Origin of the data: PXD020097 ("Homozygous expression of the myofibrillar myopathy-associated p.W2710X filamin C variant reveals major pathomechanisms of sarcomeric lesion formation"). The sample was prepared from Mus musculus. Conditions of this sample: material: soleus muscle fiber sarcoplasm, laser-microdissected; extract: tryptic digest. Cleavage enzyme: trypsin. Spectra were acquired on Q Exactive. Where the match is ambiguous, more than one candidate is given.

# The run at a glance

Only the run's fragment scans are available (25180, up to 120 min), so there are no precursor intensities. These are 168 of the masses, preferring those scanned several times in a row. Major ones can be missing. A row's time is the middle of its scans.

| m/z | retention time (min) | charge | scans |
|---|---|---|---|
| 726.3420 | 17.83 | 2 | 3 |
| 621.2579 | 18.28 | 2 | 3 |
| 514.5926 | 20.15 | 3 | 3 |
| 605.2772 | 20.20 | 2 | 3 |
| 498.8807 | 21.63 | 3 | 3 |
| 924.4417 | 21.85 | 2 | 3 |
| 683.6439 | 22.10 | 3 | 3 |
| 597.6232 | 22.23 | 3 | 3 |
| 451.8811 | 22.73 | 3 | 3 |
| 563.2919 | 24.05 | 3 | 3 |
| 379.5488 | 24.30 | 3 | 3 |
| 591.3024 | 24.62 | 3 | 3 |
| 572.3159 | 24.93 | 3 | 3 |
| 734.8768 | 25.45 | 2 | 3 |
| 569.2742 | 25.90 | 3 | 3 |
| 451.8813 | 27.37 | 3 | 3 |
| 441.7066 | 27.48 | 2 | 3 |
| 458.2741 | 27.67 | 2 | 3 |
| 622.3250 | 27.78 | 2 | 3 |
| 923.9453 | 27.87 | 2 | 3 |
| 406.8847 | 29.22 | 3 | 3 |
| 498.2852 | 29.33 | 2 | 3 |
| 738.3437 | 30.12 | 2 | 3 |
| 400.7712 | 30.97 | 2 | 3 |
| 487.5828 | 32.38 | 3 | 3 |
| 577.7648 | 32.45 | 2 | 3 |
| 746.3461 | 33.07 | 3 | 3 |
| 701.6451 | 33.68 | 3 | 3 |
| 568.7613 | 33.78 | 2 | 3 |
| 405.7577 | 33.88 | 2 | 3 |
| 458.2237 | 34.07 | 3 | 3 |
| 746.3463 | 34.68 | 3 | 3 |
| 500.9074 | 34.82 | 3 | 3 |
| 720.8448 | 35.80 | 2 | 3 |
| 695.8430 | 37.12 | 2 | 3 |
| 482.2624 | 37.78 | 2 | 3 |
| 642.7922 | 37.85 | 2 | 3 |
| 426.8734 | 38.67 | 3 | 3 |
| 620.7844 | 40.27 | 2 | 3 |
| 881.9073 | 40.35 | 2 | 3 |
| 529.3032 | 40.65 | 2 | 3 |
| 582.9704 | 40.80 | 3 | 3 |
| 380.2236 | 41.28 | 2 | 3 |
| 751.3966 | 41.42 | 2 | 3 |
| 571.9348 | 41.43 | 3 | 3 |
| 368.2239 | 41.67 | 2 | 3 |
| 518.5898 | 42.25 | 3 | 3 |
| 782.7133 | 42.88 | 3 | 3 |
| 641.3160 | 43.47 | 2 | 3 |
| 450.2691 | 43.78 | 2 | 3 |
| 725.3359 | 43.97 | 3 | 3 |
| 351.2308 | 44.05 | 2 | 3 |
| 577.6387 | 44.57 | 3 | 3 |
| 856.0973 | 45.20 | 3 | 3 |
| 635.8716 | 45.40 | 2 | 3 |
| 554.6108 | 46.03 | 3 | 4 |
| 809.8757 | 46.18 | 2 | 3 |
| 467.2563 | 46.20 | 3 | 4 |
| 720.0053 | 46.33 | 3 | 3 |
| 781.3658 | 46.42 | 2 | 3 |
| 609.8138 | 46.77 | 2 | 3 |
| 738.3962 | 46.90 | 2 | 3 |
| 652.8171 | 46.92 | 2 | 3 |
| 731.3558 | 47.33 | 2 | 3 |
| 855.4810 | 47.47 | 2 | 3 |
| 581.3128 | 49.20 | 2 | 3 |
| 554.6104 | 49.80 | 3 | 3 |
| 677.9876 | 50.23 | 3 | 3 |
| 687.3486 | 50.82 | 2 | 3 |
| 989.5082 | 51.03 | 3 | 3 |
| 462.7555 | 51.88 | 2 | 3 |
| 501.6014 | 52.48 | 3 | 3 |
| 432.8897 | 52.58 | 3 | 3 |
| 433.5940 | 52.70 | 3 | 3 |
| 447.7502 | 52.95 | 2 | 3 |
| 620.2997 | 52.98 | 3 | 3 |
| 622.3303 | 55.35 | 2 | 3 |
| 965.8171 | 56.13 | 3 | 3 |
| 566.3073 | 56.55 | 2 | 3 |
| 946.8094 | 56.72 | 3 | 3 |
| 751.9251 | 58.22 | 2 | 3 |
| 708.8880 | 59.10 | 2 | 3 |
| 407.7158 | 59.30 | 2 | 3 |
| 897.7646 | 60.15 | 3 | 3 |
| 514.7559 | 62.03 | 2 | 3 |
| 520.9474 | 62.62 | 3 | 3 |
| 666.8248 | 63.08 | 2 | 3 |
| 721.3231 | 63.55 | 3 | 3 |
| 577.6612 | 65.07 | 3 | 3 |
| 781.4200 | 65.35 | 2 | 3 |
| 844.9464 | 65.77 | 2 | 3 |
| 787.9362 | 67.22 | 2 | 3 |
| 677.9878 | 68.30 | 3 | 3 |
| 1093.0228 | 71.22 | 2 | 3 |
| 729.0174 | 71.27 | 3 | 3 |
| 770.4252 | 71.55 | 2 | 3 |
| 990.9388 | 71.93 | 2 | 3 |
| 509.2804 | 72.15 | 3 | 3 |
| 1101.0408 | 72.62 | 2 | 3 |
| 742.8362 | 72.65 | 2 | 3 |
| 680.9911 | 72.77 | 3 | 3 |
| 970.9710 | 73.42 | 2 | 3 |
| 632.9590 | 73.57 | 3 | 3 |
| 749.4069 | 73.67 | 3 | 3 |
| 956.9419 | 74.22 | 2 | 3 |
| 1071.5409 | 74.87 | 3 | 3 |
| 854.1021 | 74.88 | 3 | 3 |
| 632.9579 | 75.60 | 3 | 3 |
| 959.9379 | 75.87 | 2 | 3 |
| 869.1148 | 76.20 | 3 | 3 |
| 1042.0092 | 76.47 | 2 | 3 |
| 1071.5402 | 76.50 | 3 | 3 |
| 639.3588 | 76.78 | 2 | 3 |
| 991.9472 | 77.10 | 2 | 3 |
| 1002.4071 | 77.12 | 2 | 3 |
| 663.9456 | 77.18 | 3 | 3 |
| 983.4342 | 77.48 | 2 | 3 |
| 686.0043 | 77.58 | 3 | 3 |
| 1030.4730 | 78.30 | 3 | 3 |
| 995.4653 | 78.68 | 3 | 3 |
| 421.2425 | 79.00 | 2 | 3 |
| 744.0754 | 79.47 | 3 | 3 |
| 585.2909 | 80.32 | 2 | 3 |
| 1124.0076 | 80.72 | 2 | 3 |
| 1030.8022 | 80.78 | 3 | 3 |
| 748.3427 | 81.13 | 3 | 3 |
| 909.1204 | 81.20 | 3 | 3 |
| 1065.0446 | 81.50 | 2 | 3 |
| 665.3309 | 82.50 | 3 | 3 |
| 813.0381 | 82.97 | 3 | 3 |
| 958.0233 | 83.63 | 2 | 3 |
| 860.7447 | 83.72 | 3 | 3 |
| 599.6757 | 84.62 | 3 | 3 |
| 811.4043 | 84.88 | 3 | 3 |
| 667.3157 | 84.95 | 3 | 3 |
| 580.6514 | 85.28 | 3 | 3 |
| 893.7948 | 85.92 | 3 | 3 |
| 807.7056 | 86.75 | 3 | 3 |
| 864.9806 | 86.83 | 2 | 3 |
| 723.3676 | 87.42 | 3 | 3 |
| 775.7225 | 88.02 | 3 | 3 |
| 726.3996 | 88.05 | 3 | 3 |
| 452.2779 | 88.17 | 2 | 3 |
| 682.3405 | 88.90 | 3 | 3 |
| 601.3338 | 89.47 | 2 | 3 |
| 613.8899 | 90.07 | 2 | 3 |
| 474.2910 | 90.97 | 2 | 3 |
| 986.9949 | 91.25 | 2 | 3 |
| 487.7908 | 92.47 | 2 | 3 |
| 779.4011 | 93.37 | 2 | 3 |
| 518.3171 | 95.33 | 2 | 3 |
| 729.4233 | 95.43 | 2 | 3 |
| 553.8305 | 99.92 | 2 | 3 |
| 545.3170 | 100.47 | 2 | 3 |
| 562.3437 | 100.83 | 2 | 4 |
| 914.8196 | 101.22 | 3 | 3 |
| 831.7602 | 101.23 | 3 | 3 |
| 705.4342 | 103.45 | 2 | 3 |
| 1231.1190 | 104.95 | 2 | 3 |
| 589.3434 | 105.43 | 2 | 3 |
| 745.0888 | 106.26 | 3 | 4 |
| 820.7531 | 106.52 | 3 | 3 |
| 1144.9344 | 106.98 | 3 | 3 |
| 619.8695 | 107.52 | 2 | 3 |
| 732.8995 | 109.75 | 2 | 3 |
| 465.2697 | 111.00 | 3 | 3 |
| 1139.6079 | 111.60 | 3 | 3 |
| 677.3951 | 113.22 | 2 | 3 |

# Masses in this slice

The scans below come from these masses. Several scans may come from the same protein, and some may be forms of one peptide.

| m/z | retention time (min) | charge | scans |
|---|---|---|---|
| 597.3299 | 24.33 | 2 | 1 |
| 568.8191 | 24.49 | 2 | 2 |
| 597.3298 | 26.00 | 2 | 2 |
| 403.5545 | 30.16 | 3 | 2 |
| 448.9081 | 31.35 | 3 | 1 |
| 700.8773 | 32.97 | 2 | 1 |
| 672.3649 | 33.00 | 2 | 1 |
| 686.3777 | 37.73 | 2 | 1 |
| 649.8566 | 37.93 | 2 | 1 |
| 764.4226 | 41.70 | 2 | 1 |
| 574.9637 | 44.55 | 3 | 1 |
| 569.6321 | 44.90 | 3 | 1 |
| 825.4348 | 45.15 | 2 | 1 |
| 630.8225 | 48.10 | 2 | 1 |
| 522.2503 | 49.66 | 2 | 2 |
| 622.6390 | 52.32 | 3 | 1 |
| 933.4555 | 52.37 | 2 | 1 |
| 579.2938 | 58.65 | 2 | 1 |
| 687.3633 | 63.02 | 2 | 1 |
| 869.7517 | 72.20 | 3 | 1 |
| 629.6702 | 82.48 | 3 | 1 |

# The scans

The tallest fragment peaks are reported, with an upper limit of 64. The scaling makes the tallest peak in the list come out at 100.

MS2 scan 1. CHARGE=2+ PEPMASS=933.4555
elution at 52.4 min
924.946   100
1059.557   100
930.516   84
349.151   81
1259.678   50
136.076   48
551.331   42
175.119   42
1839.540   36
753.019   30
Sequences that fit:
#1 NAYEESLEHLETFKR	high
Source protein: Myosin-7 (Myh7, Q91Z83) (or a close relative)
Ions assigned:
immonium Y: 136.076
y1+: 175.119
b3+: 349.151
y4+: 551.331
p-NH3++: 924.946
y7+: 930.516
y8+: 1059.557
y10+: 1259.678

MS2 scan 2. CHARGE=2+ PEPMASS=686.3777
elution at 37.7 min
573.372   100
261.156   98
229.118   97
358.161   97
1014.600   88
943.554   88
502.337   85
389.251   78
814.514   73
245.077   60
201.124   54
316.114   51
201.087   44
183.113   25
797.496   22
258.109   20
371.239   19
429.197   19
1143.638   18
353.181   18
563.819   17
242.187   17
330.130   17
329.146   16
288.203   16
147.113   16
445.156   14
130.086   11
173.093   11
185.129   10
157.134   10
Sequences that fit:
#1 LDEAEQLALKGGK	low
#2 LDEAEQIALKGGK	low
Source protein: Myosin-7 (Myh7, Q91Z83) (or a close relative)
Ions assigned, taking the likeliest candidate:
y1-NH3+: 130.086
y1+: 147.113
internal LA-CO: 157.134
internal EA-CO: 173.093
internal LA: 185.129
internal EA: 201.087
a2+: 201.124
b2+: 229.118
internal LK: 242.187
internal DE: 245.077
internal EQ: 258.109
y3+: 261.156
internal DEA: 316.114
internal AEQ: 329.146
internal EAE: 330.130
b3+: 358.161
y4-H2O+: 371.239
y4+: 389.251
b4+: 429.197
internal DEAE: 445.156
y5+: 502.337
y6+: 573.372
y8-NH3+: 797.496
y8+: 814.514
y9+: 943.554
y10+: 1014.600
y11+: 1143.638

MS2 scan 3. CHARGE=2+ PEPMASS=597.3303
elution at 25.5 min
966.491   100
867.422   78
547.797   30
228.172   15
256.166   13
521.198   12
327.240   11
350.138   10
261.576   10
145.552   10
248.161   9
Sequences that fit:
#1 VKVGNE(cam)YVTK	very low
Source protein: Myosin-7 (Myh7, Q91Z83) (or a close relative), if the peptide is right
Ions assigned:
b2+: 228.172
y2+: 248.161
b3+: 327.240
internal E(cam)Y: 350.138
internal GNE(cam)Y: 521.198
y9++: 547.797
y7+: 867.422
y8+: 966.491

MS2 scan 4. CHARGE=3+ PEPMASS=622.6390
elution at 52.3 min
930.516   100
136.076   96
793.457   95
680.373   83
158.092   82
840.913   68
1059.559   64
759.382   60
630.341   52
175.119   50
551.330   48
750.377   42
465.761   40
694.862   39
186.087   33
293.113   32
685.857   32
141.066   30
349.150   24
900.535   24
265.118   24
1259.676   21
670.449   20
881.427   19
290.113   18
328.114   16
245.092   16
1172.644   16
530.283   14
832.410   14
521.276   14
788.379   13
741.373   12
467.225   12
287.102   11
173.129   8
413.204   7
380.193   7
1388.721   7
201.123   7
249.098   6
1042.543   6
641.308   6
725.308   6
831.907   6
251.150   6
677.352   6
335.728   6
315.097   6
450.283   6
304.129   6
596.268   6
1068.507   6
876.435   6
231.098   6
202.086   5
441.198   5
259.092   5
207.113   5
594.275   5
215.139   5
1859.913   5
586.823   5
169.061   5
Same neutral mass as scan 1, in a different charge state and at about the same time. Shared peaks include that scan's b3+, y1+, y4+, y7+, y8+ and y10+.
Sequences that fit:
#1 NAYEESLEHLETFKR	very high
Source protein: Myosin-7 (Myh7, Q91Z83) (or a close relative)
Ions assigned:
immonium Y: 136.076
a2+: 158.092
b2-NH3+: 169.061
internal SL-CO: 173.129
y1+: 175.119
b2+: 186.087
internal SL: 201.123
internal ET: 231.098
internal HL: 251.150
internal EE: 259.092
internal YE-CO: 265.118
internal YE: 293.113
b3+: 349.150
internal LEH: 380.193
y3+: 450.283
y7++: 465.761
internal SLEH: 467.225
y8-H2O++: 521.276
y8++: 530.283
y4+: 551.330
y9++: 586.823
y10++: 630.341
y5+: 680.373
y11-H2O++: 685.857
y11++: 694.862
y12-H2O++: 750.377
y12++: 759.382
y6+: 793.457
y13-H2O++: 831.907
y13++: 840.913
y14++: 876.435
y7+: 930.516
y8+: 1059.559
y9+: 1172.644
y10+: 1259.676
y11+: 1388.721

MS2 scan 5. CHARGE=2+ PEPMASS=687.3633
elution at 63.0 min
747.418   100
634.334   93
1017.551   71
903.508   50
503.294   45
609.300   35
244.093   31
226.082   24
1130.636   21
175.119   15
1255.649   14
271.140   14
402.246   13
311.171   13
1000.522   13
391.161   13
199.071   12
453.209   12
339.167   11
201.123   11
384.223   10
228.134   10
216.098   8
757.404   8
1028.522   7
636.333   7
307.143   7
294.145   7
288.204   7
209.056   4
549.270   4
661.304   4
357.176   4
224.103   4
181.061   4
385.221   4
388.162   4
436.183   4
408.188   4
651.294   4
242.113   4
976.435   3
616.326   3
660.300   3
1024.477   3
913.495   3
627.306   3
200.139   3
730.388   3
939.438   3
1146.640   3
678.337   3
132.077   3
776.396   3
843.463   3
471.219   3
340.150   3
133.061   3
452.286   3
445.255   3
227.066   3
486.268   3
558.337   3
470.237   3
Sequences that fit:
#1 ENLNK(fo)LMTNLR	high
Source protein: Myosin-7 (Myh7, Q91Z83) (or a close relative)
Ions assigned:
y1+: 175.119
internal NL-CO: 200.139
a2+: 216.098
b2-H2O+: 226.082
b2-NH3+: 227.066
internal NL: 228.134
b2+: 244.093
internal NK(fo): 271.140
y2+: 288.204
b3-H2O+: 339.167
b3-NH3+: 340.150
b3+: 357.176
internal LNK(fo): 384.223
y3-NH3+: 385.221
y3+: 402.246
b4-H2O+: 453.209
b4+: 471.219
y4-NH3+: 486.268
y4+: 503.294
b5-H2O+: 609.300
y5-H2O+: 616.326
b5+: 627.306
y5+: 634.334
y6-NH3+: 730.388
y6+: 747.418
y7+: 903.508
y8-NH3+: 1000.522
y8+: 1017.551
y9+: 1130.636

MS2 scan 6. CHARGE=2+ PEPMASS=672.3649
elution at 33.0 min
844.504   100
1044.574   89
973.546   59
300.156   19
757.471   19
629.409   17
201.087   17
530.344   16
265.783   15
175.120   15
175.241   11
Sequences that fit:
#1 ADIAESQVNKLR	very high
Source protein: Myosin-7 (Myh7, Q91Z83) (or a close relative)
Ions assigned:
y1+: 175.120
internal AE: 201.087
b3+: 300.156
y4+: 530.344
y5+: 629.409
y6+: 757.471
y7+: 844.504
y8+: 973.546
y9+: 1044.574

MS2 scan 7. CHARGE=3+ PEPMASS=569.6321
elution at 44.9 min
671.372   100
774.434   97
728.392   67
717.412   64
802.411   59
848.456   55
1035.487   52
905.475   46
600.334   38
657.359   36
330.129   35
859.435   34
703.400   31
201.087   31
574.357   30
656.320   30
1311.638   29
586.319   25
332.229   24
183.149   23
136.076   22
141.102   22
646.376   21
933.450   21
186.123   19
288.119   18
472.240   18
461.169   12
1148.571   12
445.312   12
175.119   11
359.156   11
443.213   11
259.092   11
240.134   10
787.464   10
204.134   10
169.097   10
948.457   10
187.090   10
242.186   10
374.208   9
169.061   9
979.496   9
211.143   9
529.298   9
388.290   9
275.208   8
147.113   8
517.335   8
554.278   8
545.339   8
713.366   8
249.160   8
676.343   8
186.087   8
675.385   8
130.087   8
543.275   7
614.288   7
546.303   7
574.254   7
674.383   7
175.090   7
Sequences that fit:
#1 (cam)-KAITDAAMMAEELKK	low
#2 K(cam)AITDAAMMAEELKK	very low
Source protein: Myosin-7 (Myh7, Q91Z83) (or a close relative), if the peptide is right
Ions assigned, taking the likeliest candidate:
y1-NH3+: 130.087
y1+: 147.113
b1+: 186.123
b2-NH3+: 240.134
y2+: 275.208
internal TDA: 288.119
internal AEE: 330.129
internal TDAA: 359.156
y3+: 388.290
internal AEEL: 443.213
internal MAEE: 461.169
y4+: 517.335
b5+: 586.319
y5+: 646.376
b6+: 657.359
y6+: 717.412
b7+: 728.392
y7+: 848.456
b8+: 859.435
y8+: 979.496

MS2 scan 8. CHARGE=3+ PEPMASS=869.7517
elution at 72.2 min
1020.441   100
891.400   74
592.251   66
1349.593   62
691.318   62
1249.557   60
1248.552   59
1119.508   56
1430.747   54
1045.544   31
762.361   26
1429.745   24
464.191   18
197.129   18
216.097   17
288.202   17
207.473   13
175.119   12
Sequences that fit:
#1 KKMDADLSQLQTEVEEAVQEC(cam)R	high
Source protein: Myosin-7 (Myh7, Q91Z83)
Ions assigned:
y1+: 175.119
internal SQ: 216.097
y3+: 464.191
y4+: 592.251
y5+: 691.318
y6+: 762.361
y7+: 891.400
y8+: 1020.441
y9+: 1119.508
y10+: 1248.552
y10+ iso1: 1249.557
y11+: 1349.593

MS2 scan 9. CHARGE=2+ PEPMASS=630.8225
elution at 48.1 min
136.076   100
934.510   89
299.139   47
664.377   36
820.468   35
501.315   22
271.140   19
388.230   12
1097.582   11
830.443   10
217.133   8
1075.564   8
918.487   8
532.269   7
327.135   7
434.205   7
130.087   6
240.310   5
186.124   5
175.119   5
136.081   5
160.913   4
Sequences that fit:
#1 YYNK(fo)YINVR	high
Source protein: ATP synthase F(0) complex subunit f, mitochondrial (Atp5mf, P56135)
Ions assigned:
immonium Y: 136.076
y1+: 175.119
internal NK(fo): 271.140
b4++: 299.139
b2+: 327.135
y3+: 388.230
internal YNK(fo): 434.205
y4+: 501.315
y5+: 664.377
y6+: 820.468
y7+: 934.510
y8+: 1097.582

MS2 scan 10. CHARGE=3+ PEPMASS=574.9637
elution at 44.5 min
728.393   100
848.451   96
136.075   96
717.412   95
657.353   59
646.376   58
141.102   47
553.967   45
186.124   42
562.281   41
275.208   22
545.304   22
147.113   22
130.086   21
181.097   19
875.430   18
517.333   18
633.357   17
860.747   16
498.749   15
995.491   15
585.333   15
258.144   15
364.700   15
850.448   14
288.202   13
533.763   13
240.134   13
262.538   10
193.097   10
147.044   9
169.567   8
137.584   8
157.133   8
Sequences that fit:
#1 (cam)-KAITDAAM(ox)MAEELKK	high
#2 K(cam)AITDAAM(ox)MAEELKK	very low
Source protein: Myosin-7 (Myh7, Q91Z83) (or a close relative)
Ions assigned, taking the likeliest candidate:
y1-NH3+: 130.086
y1+: 147.113
b1+: 186.124
b2-NH3+: 240.134
y2+: 275.208
b7++: 364.700
y4+: 517.333
y9++: 533.763
y5+: 646.376
b6+: 657.353
y6+: 717.412
b7+: 728.393
y7+: 848.451
b8+: 875.430
y8+: 995.491

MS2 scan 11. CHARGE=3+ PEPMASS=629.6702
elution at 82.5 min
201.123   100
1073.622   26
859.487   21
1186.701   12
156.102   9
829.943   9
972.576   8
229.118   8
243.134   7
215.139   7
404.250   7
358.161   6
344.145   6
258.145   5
Sequences that fit:
#1 DIDDLELTLAK(fo)VEKEK	very low
Source protein: Myosin-7 (Myh7, Q91Z83) (or a close relative), if the peptide is right
Ions assigned:
a2+: 201.123
internal LT: 215.139
b2+: 229.118
internal LE: 243.134
y2-H2O+: 258.145
b3+: 344.145
internal DLE: 358.161
y3+: 404.250
y14++: 829.943
y7+: 859.487
y8+: 972.576
y9+: 1073.622
y10+: 1186.701

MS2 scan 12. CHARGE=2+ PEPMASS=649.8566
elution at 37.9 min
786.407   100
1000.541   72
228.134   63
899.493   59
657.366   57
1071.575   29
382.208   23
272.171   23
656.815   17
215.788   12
Sequences that fit:
#1 INATLETK(fo)QPR	high
Source protein: Myosin-7 (Myh7, Q91Z83) (or a close relative)
Ions assigned:
b2+: 228.134
y2+: 272.171
b4-H2O+: 382.208
y5+: 657.366
y6+: 786.407
y8+: 1000.541
y9+: 1071.575

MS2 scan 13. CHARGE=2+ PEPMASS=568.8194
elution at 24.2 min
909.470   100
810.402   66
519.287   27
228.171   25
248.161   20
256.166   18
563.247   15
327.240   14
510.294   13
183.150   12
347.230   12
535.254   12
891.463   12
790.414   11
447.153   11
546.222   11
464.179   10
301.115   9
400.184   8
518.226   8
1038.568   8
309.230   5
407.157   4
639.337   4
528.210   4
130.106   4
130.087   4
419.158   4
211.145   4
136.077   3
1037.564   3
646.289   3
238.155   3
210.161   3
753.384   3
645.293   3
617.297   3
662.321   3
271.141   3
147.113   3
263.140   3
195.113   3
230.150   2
Sequences that fit:
#1 VKVGNEYVTK	very high
Source protein: Myosin-7 (Myh7, Q91Z83) (or a close relative)
Ions assigned:
y1-NH3+: 130.087
immonium Y: 136.077
y1+: 147.113
b2-H2O+: 210.161
b2-NH3+: 211.145
b2+: 228.171
y2-H2O+: 230.150
y2+: 248.161
internal YV: 263.140
internal VGN: 271.141
internal GNE: 301.115
b3-H2O+: 309.230
b3+: 327.240
y3+: 347.230
internal VGNE: 400.184
internal NEY: 407.157
internal GNEY: 464.179
y4+: 510.294
y9++: 519.287
y5+: 639.337
y6+: 753.384
b7+: 790.414
y7+: 810.402
y8-H2O+: 891.463
y8+: 909.470
y9+: 1037.564

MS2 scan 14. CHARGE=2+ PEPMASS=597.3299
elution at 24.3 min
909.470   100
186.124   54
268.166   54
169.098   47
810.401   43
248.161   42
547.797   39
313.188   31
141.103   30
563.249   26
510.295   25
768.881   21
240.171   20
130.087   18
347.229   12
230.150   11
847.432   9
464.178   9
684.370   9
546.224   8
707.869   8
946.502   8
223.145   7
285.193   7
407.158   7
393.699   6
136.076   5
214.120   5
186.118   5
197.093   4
Relative to scan 13, the neutral mass is about 57.02 Da heavier. Shared peaks include that scan's y2+, y3+, y4+, y7+ and y8+. Moved by the same mass, divided by the ion's charge: that scan's b2+ to 285.193, b7+ to 847.432, y9++ to 547.797.
Sequences that fit:
#1 VK(cam)VGNEYVTK	low
#2 (cam)-VKVGNEYVTK	very low
Source protein: Myosin-7 (Myh7, Q91Z83) (or a close relative), if the peptide is right
Ions assigned, taking the likeliest candidate:
y1-NH3+: 130.087
immonium Y: 136.076
y2-H2O+: 230.150
y2+: 248.161
b2-NH3+: 268.166
b2+: 285.193
y3+: 347.229
internal NEY: 407.158
internal GNEY: 464.178
y4+: 510.295
y9++: 547.797
b6+: 684.370
y7+: 810.401
b7+: 847.432
y8+: 909.470
b8+: 946.502

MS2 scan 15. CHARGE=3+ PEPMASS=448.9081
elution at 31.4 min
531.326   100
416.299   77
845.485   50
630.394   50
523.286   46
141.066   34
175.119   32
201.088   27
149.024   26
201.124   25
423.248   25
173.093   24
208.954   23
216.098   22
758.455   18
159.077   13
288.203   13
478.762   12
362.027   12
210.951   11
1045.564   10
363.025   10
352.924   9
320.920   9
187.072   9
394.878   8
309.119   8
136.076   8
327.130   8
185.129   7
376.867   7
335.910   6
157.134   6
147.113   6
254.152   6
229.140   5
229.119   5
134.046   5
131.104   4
Against scan 6, the neutral mass is about 0.99 Da heavier. Shared peaks include scan 6's y1+. Shifted by that mass: scan 6's y4+ to 531.326, y5+ to 630.394, y6+ to 758.455, y7+ to 845.485, y9+ to 1045.564.
Sequences that fit:
#1 ADIAESQVN(deam)KLR	very high
Source protein: Myosin-7 (Myh7, Q91Z83) (or a close relative)
Ions assigned:
internal IA-CO: 157.134
a2+: 159.077
internal AE-CO: 173.093
y1+: 175.119
internal IA: 185.129
b2+: 187.072
internal AE: 201.088
internal DI-CO: 201.124
internal SQ: 216.098
internal DI: 229.119
y2+: 288.203
y3+: 416.299
y7++: 423.248
y8-H2O++: 478.762
y9++: 523.286
y4+: 531.326
y5+: 630.394
y6+: 758.455
y7+: 845.485
y9+: 1045.564

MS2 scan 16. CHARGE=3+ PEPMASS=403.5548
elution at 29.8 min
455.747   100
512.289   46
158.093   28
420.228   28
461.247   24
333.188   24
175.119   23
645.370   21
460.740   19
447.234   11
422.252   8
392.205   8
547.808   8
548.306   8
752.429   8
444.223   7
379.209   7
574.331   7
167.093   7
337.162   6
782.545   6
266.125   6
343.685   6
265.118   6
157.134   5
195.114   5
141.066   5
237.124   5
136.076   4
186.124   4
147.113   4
Sequences that fit:
#1 NALAH(cam)ALQSAR	high
Source protein: Myosin-7 (Myh7, Q91Z83) (or a close relative)
Ions assigned:
a2+: 158.093
y1+: 175.119
internal AH(cam): 266.125
y3+: 333.188
internal AH(cam)A: 337.162
internal LAH(cam): 379.209
y7++: 420.228
y4-NH3+: 444.223
y8-NH3++: 447.234
y8++: 455.747
y4+: 461.247
y9++: 512.289
y10++: 547.808
y10++ iso1: 548.306
y5+: 574.331
y6+: 645.370

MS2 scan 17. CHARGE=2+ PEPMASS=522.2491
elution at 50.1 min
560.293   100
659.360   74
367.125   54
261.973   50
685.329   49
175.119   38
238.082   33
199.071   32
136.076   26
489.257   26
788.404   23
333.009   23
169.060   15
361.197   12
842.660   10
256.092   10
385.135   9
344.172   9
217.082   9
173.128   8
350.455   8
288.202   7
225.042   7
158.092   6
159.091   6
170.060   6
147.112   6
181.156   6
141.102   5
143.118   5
Sequences that fit:
#1 AN(-nh3)SEVAQWR	moderate
Source protein: Myosin-7 (Myh7, Q91Z83) (or a close relative), if the peptide is right
Ions assigned:
y1-NH3+: 158.092
immonium W: 159.091
b2+: 169.060
y1+: 175.119
internal SE-H2O: 199.071
internal SE: 217.082
b3-H2O+: 238.082
b3+: 256.092
y2-NH3+: 344.172
y2+: 361.197
b4-H2O+: 367.125
b4+: 385.135
y3+: 489.257
y4+: 560.293
y5+: 659.360
y6+: 788.404

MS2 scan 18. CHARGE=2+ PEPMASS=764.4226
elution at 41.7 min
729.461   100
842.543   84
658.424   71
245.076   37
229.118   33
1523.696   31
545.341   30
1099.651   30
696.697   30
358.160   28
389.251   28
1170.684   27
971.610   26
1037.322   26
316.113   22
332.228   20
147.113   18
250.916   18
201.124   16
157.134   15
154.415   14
Sequences that fit:
#1 LDEAEQLALK(fo)GGKK	low
#2 LDEAEQIALK(fo)GGKK	low
Source protein: Myosin-7 (Myh7, Q91Z83) (or a close relative)
Ions assigned, taking the likeliest candidate:
y1+: 147.113
a2+: 201.124
b2+: 229.118
internal DE: 245.076
internal DEA: 316.113
y3+: 332.228
b3+: 358.160
y4+: 389.251
y5+: 545.341
y6+: 658.424
y7+: 729.461
y8+: 842.543
y10+: 1099.651
y11+: 1170.684

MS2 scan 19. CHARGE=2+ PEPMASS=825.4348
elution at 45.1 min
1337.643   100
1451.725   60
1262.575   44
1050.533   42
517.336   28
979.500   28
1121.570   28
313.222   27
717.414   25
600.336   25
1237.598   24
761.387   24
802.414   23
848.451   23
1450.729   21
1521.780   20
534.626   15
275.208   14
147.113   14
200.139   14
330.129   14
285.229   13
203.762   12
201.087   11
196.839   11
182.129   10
Relative to scan 10, this peptide measures about 73.01 Da lighter. The peaks in common include scan 10's y1+, y2+, y4+, y6+ and y7+. Moved by the same mass: scan 10's b8+ to 802.414.
Sequences that fit:
#1 KAITDAAMMAEELKK	very high
Source protein: Myosin-7 (Myh7, Q91Z83) (or a close relative)
Ions assigned:
y1+: 147.113
b2-H2O+: 182.129
b2+: 200.139
internal AE: 201.087
y2+: 275.208
a3+: 285.229
b3+: 313.222
internal AEE: 330.129
y4+: 517.336
b6+: 600.336
y6+: 717.414
y14++: 761.387
b8+: 802.414
y7+: 848.451
y8+: 979.500
y9+: 1050.533
y10+: 1121.570
b12+: 1262.575
y12+: 1337.643
y13+: 1450.729

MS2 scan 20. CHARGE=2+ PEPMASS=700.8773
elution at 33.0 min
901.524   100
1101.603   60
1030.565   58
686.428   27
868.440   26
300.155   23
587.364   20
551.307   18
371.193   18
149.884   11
Sequences that fit:
#1 ADIAESQVNK(cam)LR	very low
Source protein: Myosin-7 (Myh7, Q91Z83) (or a close relative), if the peptide is right
Ions assigned:
b3+: 300.155
b4+: 371.193
y9++: 551.307
y4+: 587.364
y5+: 686.428
y7+: 901.524
y8+: 1030.565
y9+: 1101.603

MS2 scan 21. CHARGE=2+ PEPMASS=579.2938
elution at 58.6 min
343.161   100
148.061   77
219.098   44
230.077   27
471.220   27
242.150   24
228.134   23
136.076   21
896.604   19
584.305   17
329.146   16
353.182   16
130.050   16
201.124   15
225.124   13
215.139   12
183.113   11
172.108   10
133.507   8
Sequences that fit:
#1 NDLQLQVQAE	very high
Source protein: Myosin-7 (Myh7, Q91Z83) (or a close relative)
Ions assigned:
y1-H2O+: 130.050
y1+: 148.061
y2+: 219.098
internal QV: 228.134
b2+: 230.077
internal LQ: 242.150
y3-H2O+: 329.146
b3+: 343.161
b4+: 471.220
b5+: 584.305

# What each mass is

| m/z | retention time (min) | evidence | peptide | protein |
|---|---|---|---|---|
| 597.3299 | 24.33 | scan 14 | VK(cam)VGNEYVTK (uncertain) | Myh7 (or a close relative), if the peptide is right |
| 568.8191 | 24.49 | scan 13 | VKVGNEYVTK | Myh7 (or a close relative) |
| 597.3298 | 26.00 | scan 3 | VKVGNE(cam)YVTK (only a guess) | Myh7 (or a close relative), if the peptide is right |
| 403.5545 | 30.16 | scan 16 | NALAH(cam)ALQSAR | Myh7 (or a close relative) |
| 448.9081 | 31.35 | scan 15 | ADIAESQVN(deam)KLR | Myh7 (or a close relative) |
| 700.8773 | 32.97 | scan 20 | ADIAESQVNK(cam)LR (only a guess) | Myh7 (or a close relative), if the peptide is right |
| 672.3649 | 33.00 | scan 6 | ADIAESQVNKLR | Myh7 (or a close relative) |
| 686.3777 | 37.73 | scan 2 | LDEAEQLALKGGK (I or L uncertain) | Myh7 (or a close relative) |
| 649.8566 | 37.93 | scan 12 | INATLETK(fo)QPR | Myh7 (or a close relative) |
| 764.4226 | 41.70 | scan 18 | LDEAEQLALK(fo)GGKK (I or L uncertain) | Myh7 (or a close relative) |
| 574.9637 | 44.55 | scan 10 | (cam)-KAITDAAM(ox)MAEELKK (site uncertain) | Myh7 (or a close relative) |
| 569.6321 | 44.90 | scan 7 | (cam)-KAITDAAMMAEELKK (only a guess) | Myh7 (or a close relative), if the peptide is right |
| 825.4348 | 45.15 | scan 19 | KAITDAAMMAEELKK | Myh7 (or a close relative) |
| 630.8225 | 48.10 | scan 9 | YYNK(fo)YINVR | Atp5mf |
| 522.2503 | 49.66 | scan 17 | AN(-nh3)SEVAQWR (uncertain) | Myh7 (or a close relative), if the peptide is right |
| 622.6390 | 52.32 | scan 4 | NAYEESLEHLETFKR | Myh7 (or a close relative) |
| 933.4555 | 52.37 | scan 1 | NAYEESLEHLETFKR | Myh7 (or a close relative) |
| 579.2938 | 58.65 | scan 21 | NDLQLQVQAE | Myh7 (or a close relative) |
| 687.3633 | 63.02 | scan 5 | ENLNK(fo)LMTNLR | Myh7 (or a close relative) |
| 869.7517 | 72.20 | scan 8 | KKMDADLSQLQTEVEEAVQEC(cam)R | Myh7 |
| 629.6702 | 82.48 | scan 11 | DIDDLELTLAK(fo)VEKEK (only a guess) | Myh7 (or a close relative), if the peptide is right |

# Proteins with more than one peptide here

- Scans 1, 2, 4, 5, 6, 8, 10, 12, 13, 15, 16, 18, 19 and 21: 11 peptides of Myosin-7 (Myh7, Q91Z83). These scans cover residues 404-413, 443-453, 653-663, 885-894, 1327-1337, 1486-1500, 1728-1749, 1757-1771, 1797-1810 and 1910-1921 of its 1935 residues. 10 of the peptides could also come from a close relative. Scans 3, 7, 11, 14, 17 and 20 may belong here too.